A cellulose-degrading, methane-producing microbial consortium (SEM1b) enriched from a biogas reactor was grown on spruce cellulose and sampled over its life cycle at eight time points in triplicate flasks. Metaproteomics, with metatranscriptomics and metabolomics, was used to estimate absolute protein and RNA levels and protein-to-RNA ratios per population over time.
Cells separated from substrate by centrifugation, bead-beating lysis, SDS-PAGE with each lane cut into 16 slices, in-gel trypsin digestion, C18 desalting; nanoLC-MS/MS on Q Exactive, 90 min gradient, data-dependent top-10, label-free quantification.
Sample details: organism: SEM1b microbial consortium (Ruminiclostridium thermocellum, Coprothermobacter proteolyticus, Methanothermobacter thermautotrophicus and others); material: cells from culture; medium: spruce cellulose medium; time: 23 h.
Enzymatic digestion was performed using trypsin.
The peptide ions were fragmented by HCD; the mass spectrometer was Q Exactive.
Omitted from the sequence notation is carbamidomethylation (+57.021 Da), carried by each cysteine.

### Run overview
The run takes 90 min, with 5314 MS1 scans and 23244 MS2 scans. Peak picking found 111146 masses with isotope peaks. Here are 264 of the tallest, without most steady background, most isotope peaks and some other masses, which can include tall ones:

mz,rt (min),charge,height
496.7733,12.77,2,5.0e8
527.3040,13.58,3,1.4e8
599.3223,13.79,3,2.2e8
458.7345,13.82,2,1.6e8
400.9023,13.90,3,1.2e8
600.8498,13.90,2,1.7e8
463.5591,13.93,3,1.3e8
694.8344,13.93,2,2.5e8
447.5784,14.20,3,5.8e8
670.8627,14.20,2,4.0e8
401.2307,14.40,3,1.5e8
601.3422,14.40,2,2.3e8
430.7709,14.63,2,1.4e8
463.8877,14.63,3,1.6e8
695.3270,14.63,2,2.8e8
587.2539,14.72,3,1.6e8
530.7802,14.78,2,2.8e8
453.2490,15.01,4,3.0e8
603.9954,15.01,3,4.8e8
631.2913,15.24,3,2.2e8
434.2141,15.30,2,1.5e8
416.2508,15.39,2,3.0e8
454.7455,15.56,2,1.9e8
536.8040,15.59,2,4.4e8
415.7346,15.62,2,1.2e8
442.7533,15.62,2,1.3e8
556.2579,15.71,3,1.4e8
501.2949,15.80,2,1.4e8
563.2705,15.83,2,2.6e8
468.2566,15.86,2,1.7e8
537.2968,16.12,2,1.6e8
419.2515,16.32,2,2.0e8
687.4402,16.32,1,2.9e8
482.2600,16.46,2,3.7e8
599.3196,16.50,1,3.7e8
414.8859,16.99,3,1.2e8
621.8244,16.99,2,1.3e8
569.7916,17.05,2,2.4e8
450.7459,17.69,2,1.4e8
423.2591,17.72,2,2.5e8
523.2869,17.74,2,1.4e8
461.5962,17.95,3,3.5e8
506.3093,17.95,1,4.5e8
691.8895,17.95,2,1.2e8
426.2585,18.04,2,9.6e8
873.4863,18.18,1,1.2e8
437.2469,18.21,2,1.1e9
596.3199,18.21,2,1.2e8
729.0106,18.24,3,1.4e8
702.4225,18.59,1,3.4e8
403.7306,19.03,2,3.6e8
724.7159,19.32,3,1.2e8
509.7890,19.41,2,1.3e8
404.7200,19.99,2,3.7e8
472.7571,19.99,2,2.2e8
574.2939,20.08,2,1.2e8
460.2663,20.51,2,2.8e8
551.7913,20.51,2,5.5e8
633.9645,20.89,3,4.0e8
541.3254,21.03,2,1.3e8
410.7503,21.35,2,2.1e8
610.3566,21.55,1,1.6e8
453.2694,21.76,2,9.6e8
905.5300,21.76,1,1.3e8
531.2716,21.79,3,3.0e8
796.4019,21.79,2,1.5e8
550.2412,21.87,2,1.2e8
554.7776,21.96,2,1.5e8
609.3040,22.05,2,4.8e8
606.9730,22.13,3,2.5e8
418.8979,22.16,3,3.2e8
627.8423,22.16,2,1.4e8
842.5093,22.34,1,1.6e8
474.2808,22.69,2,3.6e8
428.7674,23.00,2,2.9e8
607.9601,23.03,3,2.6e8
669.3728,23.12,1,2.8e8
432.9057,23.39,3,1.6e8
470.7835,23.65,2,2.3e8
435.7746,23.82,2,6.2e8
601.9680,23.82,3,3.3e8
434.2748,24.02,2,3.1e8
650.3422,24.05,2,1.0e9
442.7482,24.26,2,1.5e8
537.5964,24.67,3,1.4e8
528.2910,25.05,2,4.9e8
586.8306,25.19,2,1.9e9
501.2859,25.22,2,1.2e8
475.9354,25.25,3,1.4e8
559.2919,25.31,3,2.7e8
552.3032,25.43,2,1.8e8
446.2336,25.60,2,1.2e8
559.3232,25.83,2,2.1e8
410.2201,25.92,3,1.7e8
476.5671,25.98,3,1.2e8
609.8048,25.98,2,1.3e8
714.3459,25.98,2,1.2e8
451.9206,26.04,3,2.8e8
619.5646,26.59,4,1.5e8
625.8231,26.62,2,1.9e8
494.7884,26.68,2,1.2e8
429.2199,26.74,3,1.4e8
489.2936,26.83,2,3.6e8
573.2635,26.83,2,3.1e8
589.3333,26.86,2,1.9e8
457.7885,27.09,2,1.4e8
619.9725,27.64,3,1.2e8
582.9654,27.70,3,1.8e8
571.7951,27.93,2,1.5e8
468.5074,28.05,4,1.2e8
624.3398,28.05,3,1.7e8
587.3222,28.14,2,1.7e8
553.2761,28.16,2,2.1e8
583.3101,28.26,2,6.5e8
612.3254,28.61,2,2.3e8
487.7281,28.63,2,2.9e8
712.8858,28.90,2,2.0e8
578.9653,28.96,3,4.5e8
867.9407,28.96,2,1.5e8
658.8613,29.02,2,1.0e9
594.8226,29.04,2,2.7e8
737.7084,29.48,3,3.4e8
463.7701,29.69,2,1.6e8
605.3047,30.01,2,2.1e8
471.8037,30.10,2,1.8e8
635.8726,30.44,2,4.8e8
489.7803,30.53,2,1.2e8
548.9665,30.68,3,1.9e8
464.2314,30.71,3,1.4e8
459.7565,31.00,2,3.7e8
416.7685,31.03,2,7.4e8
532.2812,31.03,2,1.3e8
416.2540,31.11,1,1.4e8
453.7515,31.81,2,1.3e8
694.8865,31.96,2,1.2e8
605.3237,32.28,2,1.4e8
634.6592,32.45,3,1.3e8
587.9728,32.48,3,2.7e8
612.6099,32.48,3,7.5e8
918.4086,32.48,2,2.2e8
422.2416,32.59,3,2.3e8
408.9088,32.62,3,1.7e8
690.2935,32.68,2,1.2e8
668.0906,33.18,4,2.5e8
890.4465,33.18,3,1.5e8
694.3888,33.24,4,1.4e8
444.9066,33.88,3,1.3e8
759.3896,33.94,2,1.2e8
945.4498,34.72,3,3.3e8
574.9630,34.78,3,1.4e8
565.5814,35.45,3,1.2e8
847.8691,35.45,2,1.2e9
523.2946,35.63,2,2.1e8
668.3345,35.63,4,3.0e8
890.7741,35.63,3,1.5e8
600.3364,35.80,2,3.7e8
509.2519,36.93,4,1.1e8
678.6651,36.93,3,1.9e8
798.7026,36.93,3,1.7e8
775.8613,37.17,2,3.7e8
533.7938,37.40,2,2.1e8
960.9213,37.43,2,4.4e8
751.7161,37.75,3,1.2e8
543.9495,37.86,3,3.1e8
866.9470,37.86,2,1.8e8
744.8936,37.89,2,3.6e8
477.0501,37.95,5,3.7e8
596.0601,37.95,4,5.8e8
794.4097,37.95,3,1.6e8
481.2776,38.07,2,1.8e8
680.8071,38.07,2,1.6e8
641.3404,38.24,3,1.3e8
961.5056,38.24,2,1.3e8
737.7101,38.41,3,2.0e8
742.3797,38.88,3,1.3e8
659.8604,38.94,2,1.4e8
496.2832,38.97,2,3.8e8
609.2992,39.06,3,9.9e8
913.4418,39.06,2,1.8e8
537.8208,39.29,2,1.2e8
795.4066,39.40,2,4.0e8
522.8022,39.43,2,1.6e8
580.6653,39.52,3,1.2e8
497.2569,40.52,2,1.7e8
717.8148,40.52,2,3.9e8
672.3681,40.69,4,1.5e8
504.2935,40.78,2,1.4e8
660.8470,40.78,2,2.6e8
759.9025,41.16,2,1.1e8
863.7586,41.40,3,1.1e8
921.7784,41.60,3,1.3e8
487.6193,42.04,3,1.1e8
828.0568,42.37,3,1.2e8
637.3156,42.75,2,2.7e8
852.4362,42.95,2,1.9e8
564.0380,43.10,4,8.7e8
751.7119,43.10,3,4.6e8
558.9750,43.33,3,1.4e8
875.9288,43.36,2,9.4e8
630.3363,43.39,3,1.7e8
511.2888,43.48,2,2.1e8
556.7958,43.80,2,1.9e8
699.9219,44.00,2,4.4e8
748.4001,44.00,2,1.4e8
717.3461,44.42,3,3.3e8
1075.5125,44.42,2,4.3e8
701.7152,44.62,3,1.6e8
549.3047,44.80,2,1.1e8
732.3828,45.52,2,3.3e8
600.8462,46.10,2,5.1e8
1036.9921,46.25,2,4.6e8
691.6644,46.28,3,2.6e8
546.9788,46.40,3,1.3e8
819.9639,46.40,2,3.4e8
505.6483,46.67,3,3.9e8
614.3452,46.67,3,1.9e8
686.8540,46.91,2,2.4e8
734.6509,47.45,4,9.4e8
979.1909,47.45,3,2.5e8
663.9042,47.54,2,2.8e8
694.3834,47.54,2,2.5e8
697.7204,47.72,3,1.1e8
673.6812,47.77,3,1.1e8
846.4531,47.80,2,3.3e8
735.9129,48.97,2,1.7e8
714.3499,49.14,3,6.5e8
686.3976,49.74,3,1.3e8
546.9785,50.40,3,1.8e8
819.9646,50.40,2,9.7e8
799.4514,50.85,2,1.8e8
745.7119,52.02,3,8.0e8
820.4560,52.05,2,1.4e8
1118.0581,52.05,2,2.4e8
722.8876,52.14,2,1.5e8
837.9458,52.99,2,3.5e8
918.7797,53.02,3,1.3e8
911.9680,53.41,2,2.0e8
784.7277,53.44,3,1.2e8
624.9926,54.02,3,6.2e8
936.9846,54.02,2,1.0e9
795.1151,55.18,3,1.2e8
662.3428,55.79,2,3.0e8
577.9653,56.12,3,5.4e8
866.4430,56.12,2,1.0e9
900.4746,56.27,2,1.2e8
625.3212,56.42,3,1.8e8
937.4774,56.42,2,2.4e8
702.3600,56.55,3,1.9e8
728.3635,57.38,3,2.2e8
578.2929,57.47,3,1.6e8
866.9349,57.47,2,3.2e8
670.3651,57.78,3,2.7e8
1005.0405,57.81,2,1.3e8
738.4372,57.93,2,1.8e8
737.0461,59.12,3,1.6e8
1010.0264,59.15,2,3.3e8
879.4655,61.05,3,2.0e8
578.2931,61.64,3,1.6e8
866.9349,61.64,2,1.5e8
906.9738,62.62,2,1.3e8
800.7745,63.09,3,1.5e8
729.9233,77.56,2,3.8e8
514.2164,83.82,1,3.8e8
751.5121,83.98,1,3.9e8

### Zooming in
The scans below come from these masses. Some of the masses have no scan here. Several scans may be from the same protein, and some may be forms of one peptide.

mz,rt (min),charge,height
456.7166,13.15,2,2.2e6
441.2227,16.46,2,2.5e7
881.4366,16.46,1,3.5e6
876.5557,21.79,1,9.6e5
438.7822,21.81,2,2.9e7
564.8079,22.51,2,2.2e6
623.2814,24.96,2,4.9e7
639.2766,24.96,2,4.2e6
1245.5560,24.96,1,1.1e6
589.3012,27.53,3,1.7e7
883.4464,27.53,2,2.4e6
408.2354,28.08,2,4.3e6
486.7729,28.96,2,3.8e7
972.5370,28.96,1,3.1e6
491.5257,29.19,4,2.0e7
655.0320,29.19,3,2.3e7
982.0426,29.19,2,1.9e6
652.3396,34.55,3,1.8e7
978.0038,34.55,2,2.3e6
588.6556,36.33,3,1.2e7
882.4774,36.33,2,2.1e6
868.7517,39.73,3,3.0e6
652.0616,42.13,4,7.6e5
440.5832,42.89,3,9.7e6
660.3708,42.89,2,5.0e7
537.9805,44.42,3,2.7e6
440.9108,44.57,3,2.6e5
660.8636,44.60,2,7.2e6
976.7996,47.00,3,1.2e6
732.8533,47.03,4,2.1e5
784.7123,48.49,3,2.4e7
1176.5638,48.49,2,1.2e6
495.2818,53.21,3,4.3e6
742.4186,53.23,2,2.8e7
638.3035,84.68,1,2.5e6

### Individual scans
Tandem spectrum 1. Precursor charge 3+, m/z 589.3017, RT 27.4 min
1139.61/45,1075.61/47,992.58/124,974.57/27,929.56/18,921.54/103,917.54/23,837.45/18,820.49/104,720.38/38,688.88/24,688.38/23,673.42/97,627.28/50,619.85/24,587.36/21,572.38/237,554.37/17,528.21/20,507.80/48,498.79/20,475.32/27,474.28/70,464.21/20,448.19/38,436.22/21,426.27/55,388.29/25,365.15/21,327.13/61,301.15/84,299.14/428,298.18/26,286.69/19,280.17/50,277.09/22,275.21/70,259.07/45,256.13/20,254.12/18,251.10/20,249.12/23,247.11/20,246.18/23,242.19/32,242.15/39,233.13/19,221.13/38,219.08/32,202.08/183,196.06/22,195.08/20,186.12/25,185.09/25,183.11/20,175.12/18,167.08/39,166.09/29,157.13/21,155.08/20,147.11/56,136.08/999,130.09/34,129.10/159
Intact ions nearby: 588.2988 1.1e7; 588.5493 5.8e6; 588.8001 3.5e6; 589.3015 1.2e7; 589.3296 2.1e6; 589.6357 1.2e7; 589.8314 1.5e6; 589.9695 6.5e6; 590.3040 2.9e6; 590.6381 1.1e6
Suggested sequence: YYSNVM(ox)ATFTPSLKK 0.99
Protein: Beta-lactamase domain protein (Cthe_1485, A3DFI5, Acetivibrio thermocellus)
Fragment annotation:
ion	m/z
y1	147.11
y2	275.21
y3	388.29
y4	475.32
y5	572.38
y5^2+	286.69
y6	673.42
y7	820.49
y8	921.54
y9	992.58
y10	1139.61
y11^2+	619.85
y13^2+	720.38
b2	327.13
b4	528.21
b5	627.28
y1-H2O	129.10
y1-NH3	130.09
y5-H2O	554.37
y9-H2O	974.57
y10-CH4SO	1075.61
y13-CH4SO^2+	688.38
a2	299.14
int(PS-H2O)	167.08
int(PS)	185.09
int(SN)	202.08
int(M(ox)A)	219.08
int(TF-CO)	221.13
int(LK)	242.19
int(VM(ox))	247.11
int(TF)	249.12
int(YS)	251.10
int(PSL-H2O)	280.17
int(PSL)	298.18
int(SNV)	301.15
int(YSN)	365.15
int(PSLK)	426.27
int(SNVM(ox))	448.19
int(YSNV)	464.21
Imm-Y	136.08
y13-CH4SO^2+ iso1	688.88

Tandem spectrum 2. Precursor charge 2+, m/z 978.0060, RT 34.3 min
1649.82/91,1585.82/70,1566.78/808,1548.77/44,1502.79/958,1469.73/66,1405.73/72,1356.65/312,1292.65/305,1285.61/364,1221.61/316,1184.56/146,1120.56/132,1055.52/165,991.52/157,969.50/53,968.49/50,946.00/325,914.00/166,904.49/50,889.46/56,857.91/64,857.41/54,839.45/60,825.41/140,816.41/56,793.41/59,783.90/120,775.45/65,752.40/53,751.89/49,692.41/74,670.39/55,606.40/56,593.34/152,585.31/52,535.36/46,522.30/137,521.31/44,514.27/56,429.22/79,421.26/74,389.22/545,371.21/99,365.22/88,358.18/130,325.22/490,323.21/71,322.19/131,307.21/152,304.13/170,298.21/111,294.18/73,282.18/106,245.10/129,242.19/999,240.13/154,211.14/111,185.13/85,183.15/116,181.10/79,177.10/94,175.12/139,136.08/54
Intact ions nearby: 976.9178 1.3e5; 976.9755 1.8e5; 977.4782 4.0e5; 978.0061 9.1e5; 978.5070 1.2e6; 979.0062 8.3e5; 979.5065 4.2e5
Suggested sequence: LKM(ox)PLATESEM(ox)VATVFR 0.99
Protein: Beta-lactamase domain protein (Cthe_1485, A3DFI5, Acetivibrio thermocellus)
Fragment annotation:
ion	m/z
y1	175.12
y2	322.19
y3	421.26
y4	522.30
y5	593.34
y6	692.41
y7	839.45
y8	968.49
y9	1055.52
y10	1184.56
y11	1285.61
y12	1356.65
y13	1469.73
y14	1566.78
y14^2+	783.90
y15^2+	857.41
b2	242.19
b3	389.22
b6	670.39
y7-CH4SO	775.45
y8-CH4SO	904.49
y9-CH4SO	991.52
y10-CH4SO	1120.56
y11-CH4SO	1221.61
y12-CH4SO	1292.65
y13-CH4SO	1405.73
y14-CH4SO	1502.79
y14-H2O	1548.77
y14-CH4SO^2+	751.89
y15-CH4SO	1649.82
y15-CH4SO^2+	825.41
b3-CH4SO	325.22
b3-H2O	371.21
b5-CH4SO	535.36
b6-CH4SO	606.40
prec-CH4SO^2+	946.00
prec-NH3^2+	969.50
int(PL-CO)	183.15
int(LA)	185.13
int(PL)	211.14
int(M(ox)P)	245.10
int(PLA)	282.18
int(M(ox)PL)	358.18
int(M(ox)PLA)	429.22
y14-CH4SO^2+ iso1	752.40
y15^2+ iso1	857.91

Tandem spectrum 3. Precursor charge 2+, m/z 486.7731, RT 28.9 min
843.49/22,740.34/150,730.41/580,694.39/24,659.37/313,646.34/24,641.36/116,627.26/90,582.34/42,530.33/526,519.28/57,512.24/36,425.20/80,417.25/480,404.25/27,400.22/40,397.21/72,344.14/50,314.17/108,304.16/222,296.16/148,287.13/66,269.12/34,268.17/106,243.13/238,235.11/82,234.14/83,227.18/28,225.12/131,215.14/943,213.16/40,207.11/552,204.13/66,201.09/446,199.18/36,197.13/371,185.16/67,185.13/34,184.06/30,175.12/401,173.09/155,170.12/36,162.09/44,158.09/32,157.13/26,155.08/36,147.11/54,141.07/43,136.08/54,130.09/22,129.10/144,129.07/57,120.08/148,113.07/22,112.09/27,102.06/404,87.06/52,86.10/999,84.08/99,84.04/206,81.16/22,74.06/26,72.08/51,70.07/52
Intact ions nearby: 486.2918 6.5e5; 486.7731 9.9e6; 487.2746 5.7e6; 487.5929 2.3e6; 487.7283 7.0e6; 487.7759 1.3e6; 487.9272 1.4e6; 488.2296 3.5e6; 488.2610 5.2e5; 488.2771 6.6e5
Suggested sequence: ELAEIIER 0.99
Protein: Beta-lactamase domain protein (Cthe_1485, A3DFI5, Acetivibrio thermocellus)
Fragment annotation:
ion	m/z
y1	175.12
y2	304.16
y3	417.25
y4	530.33
y5	659.37
y6	730.41
y7	843.49
b2	243.13
b3	314.17
y1-NH3	158.09
y2-NH3	287.13
y3-NH3	400.22
y5-H2O	641.36
b2-H2O	225.12
b3-H2O	296.16
b4-H2O	425.20
a1	102.06
a2	215.14
int(LA-CO)	157.13
int(AE-CO)	173.09
int(LA)	185.13
int(II-CO)	199.18
int(AE)	201.09
int(II)	227.18
Imm-E-H2O	84.04
Imm-L/I	86.10
Imm-R-NH3	112.09
Probable co-eluting peptide: SFLDDYSK, 2+, precursor 487.73. Ions: y1 147.11, y2 234.14, b2 235.11, y3 397.21, y4 512.24, y5 627.26, y6 740.34

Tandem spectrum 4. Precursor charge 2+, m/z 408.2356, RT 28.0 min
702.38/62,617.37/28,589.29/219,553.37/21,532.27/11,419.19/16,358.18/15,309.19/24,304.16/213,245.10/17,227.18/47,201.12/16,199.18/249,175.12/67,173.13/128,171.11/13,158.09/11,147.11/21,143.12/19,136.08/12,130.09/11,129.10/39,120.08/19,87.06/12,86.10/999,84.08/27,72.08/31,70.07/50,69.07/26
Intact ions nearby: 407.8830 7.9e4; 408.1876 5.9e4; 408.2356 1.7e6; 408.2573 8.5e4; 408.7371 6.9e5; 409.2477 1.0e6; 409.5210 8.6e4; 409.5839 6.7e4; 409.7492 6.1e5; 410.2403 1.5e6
Suggested sequence: ILGLDER 0.99
Protein: Dihydroorotase (COPRO5265_0356, B5Y7H5, Coprothermobacter proteolyticus)
Fragment annotation:
ion	m/z
y1	175.12
y2	304.16
y3	419.19
y4	532.27
y5	589.29
y6	702.38
b2	227.18
y1-NH3	158.09
a2	199.18
int(LG-CO)	143.12
int(LG)	171.11
Imm-L/I	86.10

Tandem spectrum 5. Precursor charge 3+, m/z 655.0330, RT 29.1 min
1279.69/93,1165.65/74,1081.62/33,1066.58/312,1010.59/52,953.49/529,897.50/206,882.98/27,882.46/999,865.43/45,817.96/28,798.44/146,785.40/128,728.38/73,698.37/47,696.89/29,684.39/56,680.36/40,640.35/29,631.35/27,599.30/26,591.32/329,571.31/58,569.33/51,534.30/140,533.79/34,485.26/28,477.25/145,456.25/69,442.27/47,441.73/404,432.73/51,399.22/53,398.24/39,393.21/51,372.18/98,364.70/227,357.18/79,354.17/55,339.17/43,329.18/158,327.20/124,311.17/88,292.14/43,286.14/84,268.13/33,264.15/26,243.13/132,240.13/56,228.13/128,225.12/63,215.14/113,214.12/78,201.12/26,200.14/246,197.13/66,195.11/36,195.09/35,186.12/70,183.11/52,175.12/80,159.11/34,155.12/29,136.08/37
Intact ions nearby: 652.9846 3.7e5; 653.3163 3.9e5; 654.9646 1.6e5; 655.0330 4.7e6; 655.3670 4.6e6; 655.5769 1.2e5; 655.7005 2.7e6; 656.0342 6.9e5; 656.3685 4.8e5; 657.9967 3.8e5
Suggested sequence: AKELEINVIAPGHGPVYR 0.99
Protein: Beta-lactamase domain protein (Cthe_1485, A3DFI5, Acetivibrio thermocellus)
Fragment annotation:
ion	m/z
y1	175.12
y4	534.30
y5	591.32
y6	728.38
y6^2+	364.70
y7	785.40
y7^2+	393.21
y8	882.46
y8^2+	441.73
y9	953.49
y9^2+	477.25
y10	1066.58
y10^2+	533.79
y11	1165.65
y12	1279.69
y12^2+	640.35
y13^2+	696.89
y15^2+	817.96
y17^3+	631.35
b2	200.14
b3	329.18
b4	442.27
b5	571.31
b6	684.39
b7	798.44
b8	897.50
b9	1010.59
b10	1081.62
y8-NH3	865.43
b2-NH3	183.11
b3-H2O	311.17
int(NV-CO)	186.12
int(GH)	195.09
int(PV)	197.13
int(NV)	214.12
int(EL-CO)	215.14
int(EL-H2O)	225.12
int(IN)	228.13
int(EL)	243.13
int(PGH)	292.14
int(INV)	327.20
int(EIN-H2O)	339.17
int(ELE-H2O)	354.17
int(EIN)	357.18
int(ELE)	372.18
int(NVIA)	398.24
int(EINV)	456.25
int(ELEI)	485.26
Imm-Y	136.08

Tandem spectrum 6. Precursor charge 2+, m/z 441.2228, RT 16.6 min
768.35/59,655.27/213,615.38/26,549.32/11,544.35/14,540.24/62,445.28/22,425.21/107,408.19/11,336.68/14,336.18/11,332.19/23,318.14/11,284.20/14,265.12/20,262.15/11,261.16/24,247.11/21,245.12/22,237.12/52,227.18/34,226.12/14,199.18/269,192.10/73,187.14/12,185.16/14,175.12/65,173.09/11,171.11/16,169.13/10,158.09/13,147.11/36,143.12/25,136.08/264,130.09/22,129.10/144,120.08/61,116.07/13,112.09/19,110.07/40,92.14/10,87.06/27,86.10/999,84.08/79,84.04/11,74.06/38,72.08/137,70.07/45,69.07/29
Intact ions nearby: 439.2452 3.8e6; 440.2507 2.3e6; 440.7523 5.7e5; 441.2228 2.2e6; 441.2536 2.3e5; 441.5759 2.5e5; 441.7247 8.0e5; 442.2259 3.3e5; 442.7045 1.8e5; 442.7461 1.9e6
Suggested sequence: IIDDYSR 0.99
Protein: Beta-lactamase domain protein (Cthe_1485, A3DFI5, Acetivibrio thermocellus)
Fragment annotation:
ion	m/z
y1	175.12
y2	262.15
y3	425.21
y4	540.24
y5	655.27
y6	768.35
b2	227.18
y1-NH3	158.09
y2-NH3	245.12
y3-NH3	408.19
a2	199.18
Imm-L/I	86.10
Imm-R-NH3	112.09
Imm-Y	136.08

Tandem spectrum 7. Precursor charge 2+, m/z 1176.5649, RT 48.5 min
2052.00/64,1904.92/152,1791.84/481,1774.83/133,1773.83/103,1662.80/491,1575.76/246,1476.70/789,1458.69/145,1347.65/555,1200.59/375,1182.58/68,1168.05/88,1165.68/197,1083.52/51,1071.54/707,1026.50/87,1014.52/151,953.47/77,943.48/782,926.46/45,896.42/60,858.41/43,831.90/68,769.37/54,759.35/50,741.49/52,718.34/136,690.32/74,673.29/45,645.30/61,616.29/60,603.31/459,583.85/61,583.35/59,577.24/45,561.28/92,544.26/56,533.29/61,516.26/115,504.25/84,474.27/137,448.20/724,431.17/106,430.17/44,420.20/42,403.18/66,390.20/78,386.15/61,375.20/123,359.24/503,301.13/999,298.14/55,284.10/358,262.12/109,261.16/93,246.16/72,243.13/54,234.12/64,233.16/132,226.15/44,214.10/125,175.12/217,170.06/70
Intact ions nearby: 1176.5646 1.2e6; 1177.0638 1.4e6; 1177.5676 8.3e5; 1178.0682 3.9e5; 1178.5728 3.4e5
Suggested sequence: WNFIESVEFEGAPKDEDLAR 0.99
Protein: Beta-lactamase domain protein (Cthe_1485, A3DFI5, Acetivibrio thermocellus)
Fragment annotation:
ion	m/z
y1	175.12
y2	246.16
y3	359.24
y4	474.27
y5	603.31
y6	718.34
y8	943.48
y9	1014.52
y10	1071.54
y11	1200.59
y12	1347.65
y13	1476.70
y14	1575.76
y15	1662.80
y15^2+	831.90
y16	1791.84
y16^2+	896.42
y17	1904.92
y18	2052.00
y18^2+	1026.50
y19^2+	1083.52
b2	301.13
b3	448.20
b4	561.28
b5	690.32
y8-NH3	926.46
y11-H2O	1182.58
y13-H2O	1458.69
y16-H2O	1773.83
b2-NH3	284.10
b3-NH3	431.17
b4-NH3	544.26
b5-NH3	673.29
b6-H2O	759.35
b7-H2O	858.41
a3	420.20
a4	533.29
prec-NH3^2+	1168.05
int(PK)	226.15
int(FI-CO)	233.16
int(NF-CO)	234.12
int(IE)	243.13
int(FI)	261.16
int(NF)	262.12
int(NFI)	375.20
int(FIE)	390.20
int(NFIE)	504.25
y16-H2O iso1	1774.83

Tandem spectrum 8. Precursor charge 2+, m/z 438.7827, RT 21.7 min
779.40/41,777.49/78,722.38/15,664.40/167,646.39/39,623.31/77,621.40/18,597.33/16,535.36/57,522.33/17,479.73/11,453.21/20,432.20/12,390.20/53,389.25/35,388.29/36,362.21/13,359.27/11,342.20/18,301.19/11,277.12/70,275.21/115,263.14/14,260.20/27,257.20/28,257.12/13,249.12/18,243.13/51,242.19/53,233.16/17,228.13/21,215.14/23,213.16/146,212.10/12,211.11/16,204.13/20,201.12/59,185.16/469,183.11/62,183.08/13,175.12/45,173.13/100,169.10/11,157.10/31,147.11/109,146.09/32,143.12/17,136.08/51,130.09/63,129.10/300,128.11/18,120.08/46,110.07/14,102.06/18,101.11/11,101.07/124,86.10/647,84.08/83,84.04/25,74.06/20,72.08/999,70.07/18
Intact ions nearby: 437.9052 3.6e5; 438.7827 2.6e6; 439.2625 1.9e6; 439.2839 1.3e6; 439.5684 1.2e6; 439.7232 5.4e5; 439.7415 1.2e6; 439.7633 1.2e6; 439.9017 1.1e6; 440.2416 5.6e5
Suggested sequence: VLEFIKK 0.99
Protein: Beta-lactamase domain protein (Cthe_1485, A3DFI5, Acetivibrio thermocellus)
Fragment annotation:
ion	m/z
y1	147.11
y2	275.21
y3	388.29
y4	535.36
y5	664.40
y6	777.49
y6^2+	389.25
b2	213.16
b3	342.20
y1-H2O	129.10
y1-NH3	130.09
y2-H2O	257.20
y5-H2O	646.39
a2	185.16
int(LE-CO)	215.14
int(IK)	242.19
int(LE)	243.13
int(EF-CO)	249.12
int(EF)	277.12
int(LEF)	390.20
Imm-V	72.08
Imm-E-H2O	84.04
Imm-K-NH3	84.08
Imm-L/I	86.10
Imm-K	101.11
Imm-E	102.06
Imm-F	120.08

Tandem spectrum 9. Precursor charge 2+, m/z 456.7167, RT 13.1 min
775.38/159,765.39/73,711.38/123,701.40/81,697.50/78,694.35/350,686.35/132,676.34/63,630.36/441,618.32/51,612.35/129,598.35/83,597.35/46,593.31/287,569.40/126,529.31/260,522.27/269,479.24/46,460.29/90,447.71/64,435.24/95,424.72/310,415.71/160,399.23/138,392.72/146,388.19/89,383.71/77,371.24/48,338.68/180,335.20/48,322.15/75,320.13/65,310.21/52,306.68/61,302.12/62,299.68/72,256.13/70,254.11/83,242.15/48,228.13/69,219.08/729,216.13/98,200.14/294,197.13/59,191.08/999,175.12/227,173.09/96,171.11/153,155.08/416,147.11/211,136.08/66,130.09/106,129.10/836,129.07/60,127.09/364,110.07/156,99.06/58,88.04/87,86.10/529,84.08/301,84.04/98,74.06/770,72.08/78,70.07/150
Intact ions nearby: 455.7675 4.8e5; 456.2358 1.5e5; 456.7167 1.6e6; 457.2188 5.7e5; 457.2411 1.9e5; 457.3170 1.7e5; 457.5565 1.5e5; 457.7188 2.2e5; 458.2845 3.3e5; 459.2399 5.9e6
Suggested sequence: M(ox)ATASLM(ox)R 0.99
Protein: Dihydroorotase (COPRO5265_0356, B5Y7H5, Coprothermobacter proteolyticus)
Fragment annotation:
ion	m/z
y1	175.12
y2	322.15
y3	435.24
y4	522.27
y5	593.31
y6	694.35
y7	765.39
b2	219.08
b3	320.13
y3-CH4SO	371.24
y5-CH4SO	529.31
y6-CH4SO	630.36
y6-H2O	676.34
y6-H2O^2+	338.68
y7-CH4SO	701.40
b2-CH4SO	155.08
b3-CH4SO	256.13
b3-H2O	302.12
a2	191.08
prec-CH4SO^2+	424.72
prec-H2O^2+	447.71
Imm-T	74.06
Imm-L/I	86.10

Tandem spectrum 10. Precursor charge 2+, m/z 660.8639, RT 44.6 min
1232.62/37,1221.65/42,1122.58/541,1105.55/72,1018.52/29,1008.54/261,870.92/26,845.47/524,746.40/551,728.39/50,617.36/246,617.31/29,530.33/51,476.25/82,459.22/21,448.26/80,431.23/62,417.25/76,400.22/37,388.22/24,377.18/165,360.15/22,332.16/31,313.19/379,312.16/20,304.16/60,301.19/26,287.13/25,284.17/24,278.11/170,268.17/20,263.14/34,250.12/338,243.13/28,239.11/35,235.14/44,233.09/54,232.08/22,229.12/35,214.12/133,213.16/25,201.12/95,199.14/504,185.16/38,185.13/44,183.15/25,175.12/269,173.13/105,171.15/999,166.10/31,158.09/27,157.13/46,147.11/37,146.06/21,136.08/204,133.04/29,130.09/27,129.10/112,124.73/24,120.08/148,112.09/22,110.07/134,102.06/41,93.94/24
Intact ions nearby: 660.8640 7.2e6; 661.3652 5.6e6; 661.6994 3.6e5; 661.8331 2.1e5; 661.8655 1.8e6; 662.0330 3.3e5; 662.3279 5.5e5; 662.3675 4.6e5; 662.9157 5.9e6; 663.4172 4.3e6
Suggested sequence: VVNYVESILQ(deam)R 0.99
Protein: Beta-lactamase domain protein (Cthe_1485, A3DFI5, Acetivibrio thermocellus)
Fragment annotation:
ion	m/z
y1	175.12
y2	304.16
y3	417.25
y4	530.33
y5	617.36
y6	746.40
y7	845.47
y8	1008.54
y9	1122.58
y10	1221.65
b2	199.14
b3	313.19
b4	476.25
y1-NH3	158.09
y2-NH3	287.13
y3-NH3	400.22
y6-H2O	728.39
y9-NH3	1105.55
b4-NH3	459.22
a2	171.15
a4	448.26
int(SI-CO)	173.13
int(SI)	201.12
int(VN)	214.12
int(VE)	229.12
int(YV-CO)	235.14
int(LQ(deam))	243.13
int(NY-CO)	250.12
int(YV)	263.14
int(NY)	278.11
int(VNY)	377.18
Imm-E	102.06
Imm-R-NH3	112.09
Imm-Y	136.08

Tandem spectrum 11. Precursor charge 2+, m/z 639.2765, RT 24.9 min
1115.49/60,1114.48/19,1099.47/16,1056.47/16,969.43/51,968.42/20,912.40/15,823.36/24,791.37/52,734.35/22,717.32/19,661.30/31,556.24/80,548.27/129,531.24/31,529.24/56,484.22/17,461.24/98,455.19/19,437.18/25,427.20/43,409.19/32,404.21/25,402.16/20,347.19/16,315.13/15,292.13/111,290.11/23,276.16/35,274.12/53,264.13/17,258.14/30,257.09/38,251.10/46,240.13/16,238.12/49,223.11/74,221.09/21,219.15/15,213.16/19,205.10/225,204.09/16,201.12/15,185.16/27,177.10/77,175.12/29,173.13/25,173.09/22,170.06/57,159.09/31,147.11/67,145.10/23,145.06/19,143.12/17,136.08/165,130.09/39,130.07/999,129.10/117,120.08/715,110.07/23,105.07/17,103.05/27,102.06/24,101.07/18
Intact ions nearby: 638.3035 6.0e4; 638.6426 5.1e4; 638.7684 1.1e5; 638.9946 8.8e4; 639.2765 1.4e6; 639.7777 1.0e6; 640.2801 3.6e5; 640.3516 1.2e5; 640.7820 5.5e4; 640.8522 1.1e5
Suggested sequence: FGSYGW(diox)SGGAEK 0.35
Protein: Beta-lactamase domain protein (Cthe_1485, A3DFI5, Acetivibrio thermocellus), if the peptide is right
Fragment annotation:
ion	m/z
y1	147.11
y2	276.16
y3	347.19
y4	404.21
y5	461.24
y6	548.27
y8	823.36
b2	205.10
b3	292.13
b4	455.19
y1-H2O	129.10
y1-NH3	130.09
y2-H2O	258.14
y6-NH3	531.24
y9-H2O	968.42
b3-H2O	274.12
b4-H2O	437.18
a2	177.10
a3	264.13
a4	427.20
int(GS)	145.06
int(YG)	221.09
int(SY-CO)	223.11
int(SY)	251.10
int(GGAE)	315.13
Imm-E	102.06
Imm-F	120.08
Imm-Y	136.08
Imm-W	159.09

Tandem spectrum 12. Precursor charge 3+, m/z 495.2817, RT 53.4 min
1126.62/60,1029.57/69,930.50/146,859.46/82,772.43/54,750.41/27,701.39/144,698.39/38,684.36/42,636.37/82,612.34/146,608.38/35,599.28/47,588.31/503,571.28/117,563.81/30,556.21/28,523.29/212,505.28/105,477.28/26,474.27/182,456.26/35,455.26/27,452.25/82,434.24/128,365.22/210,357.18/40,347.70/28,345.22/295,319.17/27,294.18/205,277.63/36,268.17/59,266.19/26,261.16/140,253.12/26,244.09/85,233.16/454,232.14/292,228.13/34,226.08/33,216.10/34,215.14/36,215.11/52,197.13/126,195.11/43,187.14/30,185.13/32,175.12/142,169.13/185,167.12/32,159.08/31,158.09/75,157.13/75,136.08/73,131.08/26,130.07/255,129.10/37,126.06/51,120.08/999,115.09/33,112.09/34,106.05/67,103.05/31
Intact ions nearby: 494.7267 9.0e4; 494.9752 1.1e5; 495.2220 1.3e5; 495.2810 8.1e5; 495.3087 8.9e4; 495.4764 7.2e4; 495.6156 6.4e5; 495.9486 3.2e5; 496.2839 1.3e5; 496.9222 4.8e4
Suggested sequence: LFPPVASALNELGR 0.99
Protein: Beta-lactamase domain protein (Cthe_1485, A3DFI5, Acetivibrio thermocellus)
Fragment annotation:
ion	m/z
y1	175.12
y2	232.14
y3	345.22
y4	474.27
y5	588.31
y6	701.39
y7	772.43
y8	859.46
y9	930.50
y10	1029.57
y11	1126.62
y11^2+	563.81
y12^2+	612.34
b2	261.16
b4	455.26
y1-NH3	158.09
y2-NH3	215.11
y4-H2O	456.26
y5-NH3	571.28
y6-NH3	684.36
a2	233.16
int(AS-CO)	131.08
int(AL-CO)	157.13
int(AS)	159.08
int(PP-CO)	167.12
int(PV-CO)	169.13
int(AL)	185.13
int(PP)	195.11
int(PV)	197.13
int(NE-CO)	216.10
int(NE-H2O)	226.08
int(LN)	228.13
int(NE)	244.09
int(PVA)	268.17
int(PPV)	294.18
int(LNE)	357.18
int(PPVA)	365.22
int(PPVAS)	452.25
int(PPVASA)	523.29
Imm-R-NH3	112.09
Imm-F	120.08

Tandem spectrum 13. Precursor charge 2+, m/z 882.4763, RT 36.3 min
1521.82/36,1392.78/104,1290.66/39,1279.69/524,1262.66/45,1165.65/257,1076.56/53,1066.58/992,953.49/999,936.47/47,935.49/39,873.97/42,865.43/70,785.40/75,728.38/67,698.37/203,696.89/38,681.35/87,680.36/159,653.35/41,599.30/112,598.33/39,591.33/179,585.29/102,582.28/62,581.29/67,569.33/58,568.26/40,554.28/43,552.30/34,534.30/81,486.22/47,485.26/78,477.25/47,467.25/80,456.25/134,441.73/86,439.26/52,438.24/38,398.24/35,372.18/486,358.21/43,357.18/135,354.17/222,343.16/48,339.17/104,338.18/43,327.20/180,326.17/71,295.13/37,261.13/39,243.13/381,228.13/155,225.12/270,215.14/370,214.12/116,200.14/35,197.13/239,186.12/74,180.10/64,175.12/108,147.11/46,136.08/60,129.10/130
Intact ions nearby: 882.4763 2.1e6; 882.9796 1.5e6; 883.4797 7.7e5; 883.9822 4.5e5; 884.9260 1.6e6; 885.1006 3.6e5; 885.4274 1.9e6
Relative to scan 5, this peptide measures about 199.14 Da lighter. Shared peaks include scan 5's y7, y8^2+, y9, y9^2+, y10, y11, y12 and y13^2+. Shifted by that mass: that scan's b4 to 243.13 (b2 here), b5 to 372.18 (b3 here), b6 to 485.26 (b4 here), b7 to 599.30 (b5 here), b8 to 698.37 (b6 here).
Suggested sequence: ELEINVIAPGHGPVYR 0.99
Protein: Beta-lactamase domain protein (Cthe_1485, A3DFI5, Acetivibrio thermocellus)
Fragment annotation:
ion	m/z
y1	175.12
y2	338.18
y4	534.30
y5	591.33
y6	728.38
y7	785.40
y8^2+	441.73
y9	953.49
y9^2+	477.25
y10	1066.58
y11	1165.65
y12	1279.69
y13	1392.78
y13^2+	696.89
y14	1521.82
b2	243.13
b3	372.18
b4	485.26
b5	599.30
b6	698.37
y8-NH3	865.43
y9-NH3	936.47
y12-NH3	1262.66
b2-H2O	225.12
b3-H2O	354.17
b4-H2O	467.25
b5-H2O	581.29
b5-NH3	582.28
b6-H2O	680.36
b6-NH3	681.35
a2	215.14
prec-NH3^2+	873.97
int(NV-CO)	186.12
int(PV)	197.13
int(IN-CO)	200.14
int(NV)	214.12
int(IN)	228.13
int(INV)	327.20
int(EIN-H2O)	339.17
int(EIN)	357.18
int(NVIA)	398.24
int(EINV)	456.25
Imm-Y	136.08

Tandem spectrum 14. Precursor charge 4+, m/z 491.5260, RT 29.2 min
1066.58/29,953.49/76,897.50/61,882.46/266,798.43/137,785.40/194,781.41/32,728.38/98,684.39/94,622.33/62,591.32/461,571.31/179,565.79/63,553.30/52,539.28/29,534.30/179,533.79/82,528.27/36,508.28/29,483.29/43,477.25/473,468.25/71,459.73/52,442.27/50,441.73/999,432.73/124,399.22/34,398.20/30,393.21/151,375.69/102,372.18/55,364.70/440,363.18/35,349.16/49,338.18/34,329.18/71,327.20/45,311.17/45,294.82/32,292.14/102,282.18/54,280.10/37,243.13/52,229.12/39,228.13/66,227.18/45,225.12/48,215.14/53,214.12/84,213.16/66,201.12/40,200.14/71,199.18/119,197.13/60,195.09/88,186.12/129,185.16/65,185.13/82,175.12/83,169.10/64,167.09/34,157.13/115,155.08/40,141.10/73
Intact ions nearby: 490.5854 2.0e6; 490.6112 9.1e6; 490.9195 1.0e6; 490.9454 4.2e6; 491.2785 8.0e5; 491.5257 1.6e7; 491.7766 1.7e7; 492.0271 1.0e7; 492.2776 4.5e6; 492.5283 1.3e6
The same neutral mass as scan 5, at another charge and at about the same time. Shared peaks include scan 5's y7, y7^2+, y8, y8^2+, y9, y9^2+, y10 and y10^2+.
Suggested sequence: AKELEINVIAPGHGPVYR 0.99
Protein: Beta-lactamase domain protein (Cthe_1485, A3DFI5, Acetivibrio thermocellus)
Fragment annotation:
ion	m/z
y1	175.12
y2	338.18
y4	534.30
y5	591.32
y6	728.38
y6^2+	364.70
y7	785.40
y7^2+	393.21
y8	882.46
y8^2+	441.73
y8^3+	294.82
y9	953.49
y9^2+	477.25
y10	1066.58
y10^2+	533.79
b2	200.14
b3	329.18
b4	442.27
b5	571.31
b6	684.39
b7	798.43
b8	897.50
b3-H2O	311.17
b5-H2O	553.30
b7-NH3	781.41
int(AP-CO)	141.10
int(PG)	155.08
int(IA-CO)	157.13
int(GH-CO)	167.09
int(AP)	169.10
int(IA)	185.13
int(VI-CO)	185.16
int(NV-CO)	186.12
int(GH)	195.09
int(PV)	197.13
int(VI)	213.16
int(NV)	214.12
int(EL-CO)	215.14
int(EL-H2O)	225.12
int(IN)	228.13
int(EL)	243.13
int(IAP)	282.18
int(PGH)	292.14
int(INV)	327.20
int(PGHG)	349.16
int(APGH)	363.18
int(ELE)	372.18

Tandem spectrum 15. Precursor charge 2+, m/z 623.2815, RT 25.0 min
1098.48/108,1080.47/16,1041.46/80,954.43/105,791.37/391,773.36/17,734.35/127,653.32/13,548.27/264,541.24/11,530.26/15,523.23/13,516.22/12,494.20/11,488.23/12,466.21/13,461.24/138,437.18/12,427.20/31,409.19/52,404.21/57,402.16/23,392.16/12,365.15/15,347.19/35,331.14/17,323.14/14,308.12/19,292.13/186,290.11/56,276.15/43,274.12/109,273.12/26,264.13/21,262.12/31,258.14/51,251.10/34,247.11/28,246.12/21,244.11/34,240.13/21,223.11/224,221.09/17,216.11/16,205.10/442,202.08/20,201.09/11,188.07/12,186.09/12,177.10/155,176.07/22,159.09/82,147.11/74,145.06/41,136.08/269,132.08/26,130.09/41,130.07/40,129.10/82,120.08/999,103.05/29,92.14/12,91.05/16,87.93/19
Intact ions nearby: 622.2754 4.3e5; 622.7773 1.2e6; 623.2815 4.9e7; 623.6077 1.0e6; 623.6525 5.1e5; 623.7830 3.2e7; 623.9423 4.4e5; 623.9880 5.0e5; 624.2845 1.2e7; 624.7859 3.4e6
Suggested sequence: FGSYGWSGGAEK 0.99
Protein: Beta-lactamase domain protein (Cthe_1485, A3DFI5, Acetivibrio thermocellus)
Fragment annotation:
ion	m/z
y1	147.11
y2	276.15
y3	347.19
y4	404.21
y5	461.24
y6	548.27
y7	734.35
y8	791.37
y9	954.43
y10	1041.46
y11	1098.48
b2	205.10
b3	292.13
y1-H2O	129.10
y1-NH3	130.09
y2-H2O	258.14
y6-H2O	530.26
y8-H2O	773.36
y11-H2O	1080.47
b3-H2O	274.12
b4-H2O	437.18
b5-H2O	494.20
a2	177.10
a3	264.13
int(GS)	145.06
int(GGA)	186.09
int(AE)	201.09
int(SGG)	202.08
int(GW-CO)	216.11
int(YG)	221.09
int(SY-CO)	223.11
int(GW)	244.11
int(SY)	251.10
int(SGGA)	273.12
int(GSY-H2O)	290.11
int(GSY)	308.12
int(GWS)	331.14
int(GSYG)	365.15
Imm-F	120.08
Imm-Y	136.08
Imm-W	159.09

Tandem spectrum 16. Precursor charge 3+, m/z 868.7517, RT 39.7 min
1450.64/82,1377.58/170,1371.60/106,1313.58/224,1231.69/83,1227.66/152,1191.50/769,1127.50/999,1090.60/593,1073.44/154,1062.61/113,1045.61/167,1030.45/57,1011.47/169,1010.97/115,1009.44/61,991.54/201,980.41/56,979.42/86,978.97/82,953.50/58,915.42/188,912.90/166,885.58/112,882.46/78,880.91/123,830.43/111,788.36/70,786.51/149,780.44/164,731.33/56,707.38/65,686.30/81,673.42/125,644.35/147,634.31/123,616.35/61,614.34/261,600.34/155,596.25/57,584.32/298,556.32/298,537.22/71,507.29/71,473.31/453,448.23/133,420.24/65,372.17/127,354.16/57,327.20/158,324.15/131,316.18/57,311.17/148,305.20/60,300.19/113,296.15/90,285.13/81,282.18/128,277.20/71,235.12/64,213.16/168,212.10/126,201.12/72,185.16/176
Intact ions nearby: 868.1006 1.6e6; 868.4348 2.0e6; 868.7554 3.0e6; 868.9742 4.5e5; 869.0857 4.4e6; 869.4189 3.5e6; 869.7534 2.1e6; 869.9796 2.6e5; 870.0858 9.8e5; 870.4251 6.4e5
Suggested sequence: VLSFHPVPNVHWPDTM(ox)YTYER 0.99
Protein: Beta-lactamase domain protein (Cthe_1485, A3DFI5, Acetivibrio thermocellus)
Fragment annotation:
ion	m/z
y5	731.33
y7	979.42
y9	1191.50
y10	1377.58
y14^2+	912.90
y16^2+	1010.97
b2	213.16
b3	300.19
b5	584.32
b7	780.44
b9	991.54
b10	1090.60
b11	1227.66
b11^2+	614.34
b12^2+	707.38
y7-CH4SO	915.42
y8-CH4SO	1030.45
y9-CH4SO	1127.50
y10-CH4SO	1313.58
y11-CH4SO	1450.64
y14-CH4SO^2+	880.91
y16-CH4SO^2+	978.97
b3-H2O	282.18
a2	185.16
a5	556.32
a10	1062.61
int(VPN)	311.17
int(SFH-H2O)	354.16
int(SFH)	372.17
int(PNVH)	448.23
int(PVPNV)	507.29
int(PNVHW)	634.31
int(PVPNVH)	644.35
y16^2+ iso1	1011.47

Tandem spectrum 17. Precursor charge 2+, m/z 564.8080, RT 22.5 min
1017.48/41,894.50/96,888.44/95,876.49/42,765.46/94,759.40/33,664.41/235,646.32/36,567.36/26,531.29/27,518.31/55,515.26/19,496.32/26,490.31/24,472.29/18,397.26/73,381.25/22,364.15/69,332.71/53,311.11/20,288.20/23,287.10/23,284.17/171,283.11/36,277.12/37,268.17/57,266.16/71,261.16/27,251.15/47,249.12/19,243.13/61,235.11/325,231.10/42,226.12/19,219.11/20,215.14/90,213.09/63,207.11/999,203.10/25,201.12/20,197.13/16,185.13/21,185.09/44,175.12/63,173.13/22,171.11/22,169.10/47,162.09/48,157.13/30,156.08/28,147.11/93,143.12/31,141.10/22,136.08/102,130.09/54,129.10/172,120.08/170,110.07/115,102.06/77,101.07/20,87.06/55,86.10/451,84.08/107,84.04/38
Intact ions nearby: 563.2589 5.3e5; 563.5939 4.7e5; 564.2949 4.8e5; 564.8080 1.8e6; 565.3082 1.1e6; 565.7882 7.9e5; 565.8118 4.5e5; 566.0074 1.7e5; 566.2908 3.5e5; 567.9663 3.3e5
Suggested sequence: SFETPAVLHK 0.99
Protein: Dihydroorotase (COPRO5265_0356, B5Y7H5, Coprothermobacter proteolyticus)
Fragment annotation:
ion	m/z
y1	147.11
y2	284.17
y3	397.26
y4	496.32
y5	567.36
y6	664.41
y6^2+	332.71
y7	765.46
y8	894.50
b2	235.11
b3	364.15
y1-H2O	129.10
y1-NH3	130.09
y2-H2O	266.16
y8-H2O	876.49
a2	207.11
int(PA-CO)	141.10
int(AV-CO)	143.12
int(PA)	169.10
int(AV)	171.11
int(ET-CO)	203.10
int(ET-H2O)	213.09
int(ET)	231.10
int(FE-CO)	249.12
int(LH)	251.15
int(PAV)	268.17
int(FE)	277.12
int(PAVL)	381.25
int(PAVLH)	518.31
Imm-E-H2O	84.04
Imm-K-NH3	84.08
Imm-L/I	86.10
Imm-E	102.06
Imm-H	110.07
Imm-F	120.08

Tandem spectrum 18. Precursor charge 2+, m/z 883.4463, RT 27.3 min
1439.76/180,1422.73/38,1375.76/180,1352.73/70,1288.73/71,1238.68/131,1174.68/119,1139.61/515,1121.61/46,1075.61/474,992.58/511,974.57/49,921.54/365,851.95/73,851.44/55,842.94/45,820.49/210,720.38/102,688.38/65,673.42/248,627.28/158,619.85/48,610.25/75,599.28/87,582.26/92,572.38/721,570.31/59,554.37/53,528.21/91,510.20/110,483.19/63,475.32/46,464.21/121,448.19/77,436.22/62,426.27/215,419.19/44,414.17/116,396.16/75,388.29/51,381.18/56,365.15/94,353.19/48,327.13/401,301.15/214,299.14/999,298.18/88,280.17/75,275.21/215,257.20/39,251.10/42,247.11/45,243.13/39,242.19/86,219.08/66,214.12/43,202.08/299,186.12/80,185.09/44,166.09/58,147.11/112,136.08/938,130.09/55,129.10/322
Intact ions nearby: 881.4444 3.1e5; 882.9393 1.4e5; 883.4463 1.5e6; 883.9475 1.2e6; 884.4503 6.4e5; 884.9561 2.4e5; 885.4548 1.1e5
The same neutral mass as scan 1, at another charge and at about the same time. Recurring here: that scan's y5, y6, y7, y8, y9, y10, y11^2+ and y13^2+.
Suggested sequence: YYSNVM(ox)ATFTPSLKK 0.99
Protein: Beta-lactamase domain protein (Cthe_1485, A3DFI5, Acetivibrio thermocellus)
Fragment annotation:
ion	m/z
y1	147.11
y2	275.21
y3	388.29
y4	475.32
y5	572.38
y6	673.42
y7	820.49
y8	921.54
y9	992.58
y10	1139.61
y10^2+	570.31
y11	1238.68
y11^2+	619.85
y12	1352.73
y13	1439.76
y13^2+	720.38
b2	327.13
b3	414.17
b4	528.21
b5	627.28
y1-H2O	129.10
y1-NH3	130.09
y2-H2O	257.20
y5-H2O	554.37
y9-H2O	974.57
y10-CH4SO	1075.61
y10-H2O	1121.61
y11-CH4SO	1174.68
y12-CH4SO	1288.73
y13-CH4SO	1375.76
y13-NH3	1422.73
y13-CH4SO^2+	688.38
b3-H2O	396.16
b4-H2O	510.20
b5-NH3	610.25
a2	299.14
a5	599.28
prec-CH4SO^2+	851.44
int(PS)	185.09
int(NV-CO)	186.12
int(SN)	202.08
int(NV)	214.12
int(M(ox)A)	219.08
int(LK)	242.19
int(VM(ox))	247.11
int(YS)	251.10
int(PSL-H2O)	280.17
int(PSL)	298.18
int(SNV)	301.15
int(YSN)	365.15
int(PSLK)	426.27
int(SNVM(ox))	448.19
int(YSNV)	464.21
Imm-Y	136.08
prec-CH4SO^2+ iso1	851.95

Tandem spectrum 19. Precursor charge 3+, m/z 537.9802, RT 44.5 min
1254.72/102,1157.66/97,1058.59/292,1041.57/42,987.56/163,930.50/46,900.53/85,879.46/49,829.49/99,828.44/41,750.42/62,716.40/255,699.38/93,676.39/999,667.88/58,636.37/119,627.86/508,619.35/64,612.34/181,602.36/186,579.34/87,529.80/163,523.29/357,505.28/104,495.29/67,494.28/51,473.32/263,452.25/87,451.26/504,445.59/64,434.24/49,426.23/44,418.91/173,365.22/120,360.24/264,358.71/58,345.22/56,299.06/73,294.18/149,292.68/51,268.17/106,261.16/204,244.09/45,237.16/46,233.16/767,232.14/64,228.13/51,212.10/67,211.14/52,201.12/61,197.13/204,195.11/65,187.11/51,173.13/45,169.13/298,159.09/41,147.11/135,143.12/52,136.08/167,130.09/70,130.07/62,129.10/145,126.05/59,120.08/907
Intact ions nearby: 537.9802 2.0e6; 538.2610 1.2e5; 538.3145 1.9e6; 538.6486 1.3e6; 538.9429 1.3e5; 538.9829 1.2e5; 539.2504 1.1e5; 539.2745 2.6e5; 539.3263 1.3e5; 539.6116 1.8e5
Against scan 12, this peptide measures about 128.10 Da heavier. The peaks in common include scan 12's b2. Moved by the same mass: scan 12's y2 to 360.24 (y3 here), y3 to 473.32 (y4 here), y4 to 602.36 (y5 here), y5 to 716.40 (y6 here), y6 to 829.49 (y7 here).
Suggested sequence: LFPPVASALNELGRK 0.99
Protein: Beta-lactamase domain protein (Cthe_1485, A3DFI5, Acetivibrio thermocellus)
Fragment annotation:
ion	m/z
y1	147.11
y3	360.24
y4	473.32
y4^2+	237.16
y5	602.36
y6	716.40
y6^2+	358.71
y7	829.49
y8	900.53
y9	987.56
y9^2+	494.28
y10	1058.59
y10^2+	529.80
y11	1157.66
y11^2+	579.34
y12	1254.72
y12^2+	627.86
y12^3+	418.91
y13^2+	676.39
y13^3+	451.26
b2	261.16
y1-H2O	129.10
y1-NH3	130.09
y5-H2O^2+	292.68
y6-NH3	699.38
y10-NH3	1041.57
y12-NH3^2+	619.35
y13-NH3^2+	667.88
a2	233.16
int(PV-CO)	169.13
int(PP)	195.11
int(PV)	197.13
int(LN)	228.13
int(NE)	244.09
int(PVA)	268.17
int(PPV)	294.18
int(PPVA)	365.22
int(PVASA)	426.23
int(PPVAS)	452.25
int(PPVASA)	523.29
Imm-F	120.08

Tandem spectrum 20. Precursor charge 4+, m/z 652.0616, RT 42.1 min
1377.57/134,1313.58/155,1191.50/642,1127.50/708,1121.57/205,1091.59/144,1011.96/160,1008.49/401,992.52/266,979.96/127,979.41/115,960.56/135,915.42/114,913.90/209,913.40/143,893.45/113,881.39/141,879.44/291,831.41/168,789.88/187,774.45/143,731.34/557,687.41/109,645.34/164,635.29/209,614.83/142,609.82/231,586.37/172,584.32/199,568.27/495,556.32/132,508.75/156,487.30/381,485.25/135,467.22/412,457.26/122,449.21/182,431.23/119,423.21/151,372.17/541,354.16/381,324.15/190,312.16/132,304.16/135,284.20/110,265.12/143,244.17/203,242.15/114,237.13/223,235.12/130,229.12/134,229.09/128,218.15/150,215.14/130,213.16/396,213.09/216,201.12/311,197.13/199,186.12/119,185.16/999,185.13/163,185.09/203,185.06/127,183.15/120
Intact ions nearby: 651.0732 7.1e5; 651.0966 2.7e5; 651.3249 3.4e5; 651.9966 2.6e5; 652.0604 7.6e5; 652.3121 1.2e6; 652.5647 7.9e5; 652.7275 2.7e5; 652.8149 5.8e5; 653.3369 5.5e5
Relative to scan 16, the neutral mass is about 0.98 Da heavier. The peaks in common include scan 16's b2, b5, y5, y7, y9 and y10. Moved by the same mass, divided by the ion's charge: scan 16's b9 to 992.52, b10 to 1091.59, b11^2+ to 614.83, y14^2+ to 913.40.
Suggested sequence: VLSFHPVPN(deam)VHWPDTM(ox)YTYER 0.98
Protein: Beta-lactamase domain protein (Cthe_1485, A3DFI5, Acetivibrio thermocellus)
Fragment annotation:
ion	m/z
y2	304.16
y3	467.22
y4	568.27
y5	731.34
y7	979.41
y9	1191.50
y10	1377.57
y14^2+	913.40
b2	213.16
b5	584.32
b9	992.52
b10	1091.59
b11^2+	614.83
y3-H2O	449.21
y7-CH4SO	915.42
y9-CH4SO	1127.50
y10-CH4SO	1313.58
y14-CH4SO^2+	881.39
a2	185.16
a5	556.32
int(VPN(deam))	312.16
int(SFH-H2O)	354.16
int(SFH)	372.17
int(VHW)	423.21
int(LSFH)	485.25
int(PN(deam)VHW)	635.29
int(PVPN(deam)VH)	645.34
y14^2+ iso1	913.90

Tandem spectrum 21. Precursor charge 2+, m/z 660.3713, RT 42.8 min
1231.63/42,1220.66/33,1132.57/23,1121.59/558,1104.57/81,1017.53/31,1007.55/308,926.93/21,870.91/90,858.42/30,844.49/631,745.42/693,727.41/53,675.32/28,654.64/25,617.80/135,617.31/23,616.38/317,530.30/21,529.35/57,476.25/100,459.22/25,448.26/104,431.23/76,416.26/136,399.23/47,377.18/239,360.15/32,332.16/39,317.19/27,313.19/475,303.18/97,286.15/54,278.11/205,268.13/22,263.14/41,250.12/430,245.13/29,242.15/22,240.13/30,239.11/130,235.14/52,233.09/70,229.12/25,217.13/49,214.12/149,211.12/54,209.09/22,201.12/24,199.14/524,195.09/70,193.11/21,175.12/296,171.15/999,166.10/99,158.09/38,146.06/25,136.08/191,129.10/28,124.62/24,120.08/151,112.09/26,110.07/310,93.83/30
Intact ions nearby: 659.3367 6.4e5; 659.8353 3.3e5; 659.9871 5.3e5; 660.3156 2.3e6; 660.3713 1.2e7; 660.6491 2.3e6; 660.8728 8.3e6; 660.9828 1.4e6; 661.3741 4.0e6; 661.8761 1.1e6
Compared with scan 10, the neutral mass is about 0.99 Da lighter. Recurring here: scan 10's b2, b3, b4 and y1. Moved by the same mass: that scan's y2 to 303.18, y3 to 416.26, y4 to 529.35, y5 to 616.38, y6 to 745.42.
Suggested sequence: VVNYVESILQR 0.99
Protein: Beta-lactamase domain protein (Cthe_1485, A3DFI5, Acetivibrio thermocellus)
Fragment annotation:
ion	m/z
y1	175.12
y2	303.18
y3	416.26
y4	529.35
y5	616.38
y6	745.42
y7	844.49
y8	1007.55
y9	1121.59
y10	1220.66
b2	199.14
b3	313.19
b4	476.25
y1-NH3	158.09
y2-NH3	286.15
y3-NH3	399.23
y6-H2O	727.41
y9-NH3	1104.57
b4-NH3	459.22
a2	171.15
a4	448.26
int(SI)	201.12
int(VN)	214.12
int(VE)	229.12
int(YV-CO)	235.14
int(LQ)	242.15
int(NY-CO)	250.12
int(YV)	263.14
int(NY)	278.11
int(VNY)	377.18
Imm-R-NH3	112.09
Imm-Y	136.08

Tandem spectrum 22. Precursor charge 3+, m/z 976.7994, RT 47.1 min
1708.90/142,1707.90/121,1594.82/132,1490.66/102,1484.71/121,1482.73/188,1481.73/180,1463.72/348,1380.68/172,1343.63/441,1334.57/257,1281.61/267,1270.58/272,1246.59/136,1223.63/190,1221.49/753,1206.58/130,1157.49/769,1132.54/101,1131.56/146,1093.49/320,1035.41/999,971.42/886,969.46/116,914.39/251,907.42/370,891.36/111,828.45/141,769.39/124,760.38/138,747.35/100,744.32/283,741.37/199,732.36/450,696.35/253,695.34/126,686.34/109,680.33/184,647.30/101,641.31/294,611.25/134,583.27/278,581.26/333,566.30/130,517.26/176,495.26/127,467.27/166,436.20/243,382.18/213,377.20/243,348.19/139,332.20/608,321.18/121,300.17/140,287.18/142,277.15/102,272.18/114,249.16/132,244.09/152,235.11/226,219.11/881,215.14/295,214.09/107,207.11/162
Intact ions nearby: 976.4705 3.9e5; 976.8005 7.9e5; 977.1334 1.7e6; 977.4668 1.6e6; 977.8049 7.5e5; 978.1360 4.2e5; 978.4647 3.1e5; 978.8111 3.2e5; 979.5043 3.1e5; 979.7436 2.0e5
Suggested sequence: FALYAEGTGKNEVTILWGSM(ox)YGM(ox)TEK 0.99
Protein: Beta-lactamase domain protein (Cthe_1485, A3DFI5, Acetivibrio thermocellus)
Fragment annotation:
ion	m/z
y3	377.20
y5	581.26
y6	744.32
y7	891.36
y9	1035.41
y10	1221.49
y10^2+	611.25
y11	1334.57
b2	219.11
b3	332.20
b4	495.26
b5	566.30
b6	695.34
b12	1281.61
b12^2+	641.31
b13	1380.68
b14	1481.73
b14^2+	741.37
b15	1594.82
b16	1707.90
y5-CH4SO	517.26
y6-CH4SO	680.33
y8-CH4SO	914.39
y9-CH4SO	971.42
y10-CH4SO	1157.49
y11-CH4SO	1270.58
y13-CH4SO	1484.71
b14-H2O	1463.72
b14-H2O^2+	732.36
a4	467.27
int(YA-CO)	207.11
int(TI)	215.14
int(YA)	235.11
int(NE)	244.09
int(LY-CO)	249.16
int(LW-CO)	272.18
int(LY)	277.15
int(LW)	300.17
int(ALY)	348.19
b14 iso1	1482.73
b16 iso1	1708.90

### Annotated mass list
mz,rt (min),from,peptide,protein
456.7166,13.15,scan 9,M(ox)ATASLM(ox)R,Dihydroorotase (B5Y7H5)
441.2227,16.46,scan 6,IIDDYSR,Beta-lactamase domain protein (A3DFI5)
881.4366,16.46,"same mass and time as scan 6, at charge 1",IIDDYSR,Beta-lactamase domain protein (A3DFI5)
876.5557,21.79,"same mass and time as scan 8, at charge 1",VLEFIKK,Beta-lactamase domain protein (A3DFI5)
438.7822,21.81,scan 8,VLEFIKK,Beta-lactamase domain protein (A3DFI5)
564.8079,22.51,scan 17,SFETPAVLHK,Dihydroorotase (B5Y7H5)
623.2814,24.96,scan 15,FGSYGWSGGAEK,Beta-lactamase domain protein (A3DFI5)
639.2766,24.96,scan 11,FGSYGW(diox)SGGAEK (only a guess),"Beta-lactamase domain protein (A3DFI5), if the peptide is right"
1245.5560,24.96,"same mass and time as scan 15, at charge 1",FGSYGWSGGAEK,Beta-lactamase domain protein (A3DFI5)
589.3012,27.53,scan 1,YYSNVM(ox)ATFTPSLKK,Beta-lactamase domain protein (A3DFI5)
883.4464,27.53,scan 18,YYSNVM(ox)ATFTPSLKK,Beta-lactamase domain protein (A3DFI5)
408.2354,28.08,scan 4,ILGLDER,Dihydroorotase (B5Y7H5)
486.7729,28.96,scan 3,ELAEIIER,Beta-lactamase domain protein (A3DFI5)
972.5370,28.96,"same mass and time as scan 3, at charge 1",ELAEIIER,Beta-lactamase domain protein (A3DFI5)
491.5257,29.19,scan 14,AKELEINVIAPGHGPVYR,Beta-lactamase domain protein (A3DFI5)
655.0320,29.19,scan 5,AKELEINVIAPGHGPVYR,Beta-lactamase domain protein (A3DFI5)
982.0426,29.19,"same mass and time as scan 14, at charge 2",AKELEINVIAPGHGPVYR,Beta-lactamase domain protein (A3DFI5)
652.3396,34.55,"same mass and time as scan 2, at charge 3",LKM(ox)PLATESEM(ox)VATVFR,Beta-lactamase domain protein (A3DFI5)
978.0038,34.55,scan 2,LKM(ox)PLATESEM(ox)VATVFR,Beta-lactamase domain protein (A3DFI5)
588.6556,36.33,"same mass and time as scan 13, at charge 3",ELEINVIAPGHGPVYR,Beta-lactamase domain protein (A3DFI5)
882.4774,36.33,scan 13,ELEINVIAPGHGPVYR,Beta-lactamase domain protein (A3DFI5)
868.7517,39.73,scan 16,VLSFHPVPNVHWPDTM(ox)YTYER,Beta-lactamase domain protein (A3DFI5)
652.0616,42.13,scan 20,VLSFHPVPN(deam)VHWPDTM(ox)YTYER,Beta-lactamase domain protein (A3DFI5)
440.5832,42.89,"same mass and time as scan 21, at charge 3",VVNYVESILQR,Beta-lactamase domain protein (A3DFI5)
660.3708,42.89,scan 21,VVNYVESILQR,Beta-lactamase domain protein (A3DFI5)
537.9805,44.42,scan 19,LFPPVASALNELGRK,Beta-lactamase domain protein (A3DFI5)
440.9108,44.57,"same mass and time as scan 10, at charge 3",VVNYVESILQ(deam)R,Beta-lactamase domain protein (A3DFI5)
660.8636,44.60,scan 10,VVNYVESILQ(deam)R,Beta-lactamase domain protein (A3DFI5)
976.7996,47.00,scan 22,FALYAEGTGKNEVTILWGSM(ox)YGM(ox)TEK,Beta-lactamase domain protein (A3DFI5)
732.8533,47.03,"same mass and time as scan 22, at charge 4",FALYAEGTGKNEVTILWGSM(ox)YGM(ox)TEK,Beta-lactamase domain protein (A3DFI5)
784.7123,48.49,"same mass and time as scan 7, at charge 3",WNFIESVEFEGAPKDEDLAR,Beta-lactamase domain protein (A3DFI5)
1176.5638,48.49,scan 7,WNFIESVEFEGAPKDEDLAR,Beta-lactamase domain protein (A3DFI5)
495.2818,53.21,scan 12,LFPPVASALNELGR,Beta-lactamase domain protein (A3DFI5)
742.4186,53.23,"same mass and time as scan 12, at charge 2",LFPPVASALNELGR,Beta-lactamase domain protein (A3DFI5)
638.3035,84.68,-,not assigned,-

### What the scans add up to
- Scans 1, 2, 3, 5, 6, 7, 8, 10, 12, 13, 14, 15, 16, 18, 19, 20, 21 and 22: 14 peptides of Beta-lactamase domain protein (Cthe_1485, A3DFI5, Acetivibrio thermocellus). These scans cover residues 147-167, 208-222, 227-244, 250-293, 301-317, 332-346, 356-375, 380-399 and 404-410 of its 417 residues. Scan 11 may belong here too.
- Scans 4, 9 and 17: 3 peptides of Dihydroorotase (COPRO5265_0356, B5Y7H5, Coprothermobacter proteolyticus). These scans cover residues 171-178, 285-294 and 341-347 of its 388 residues.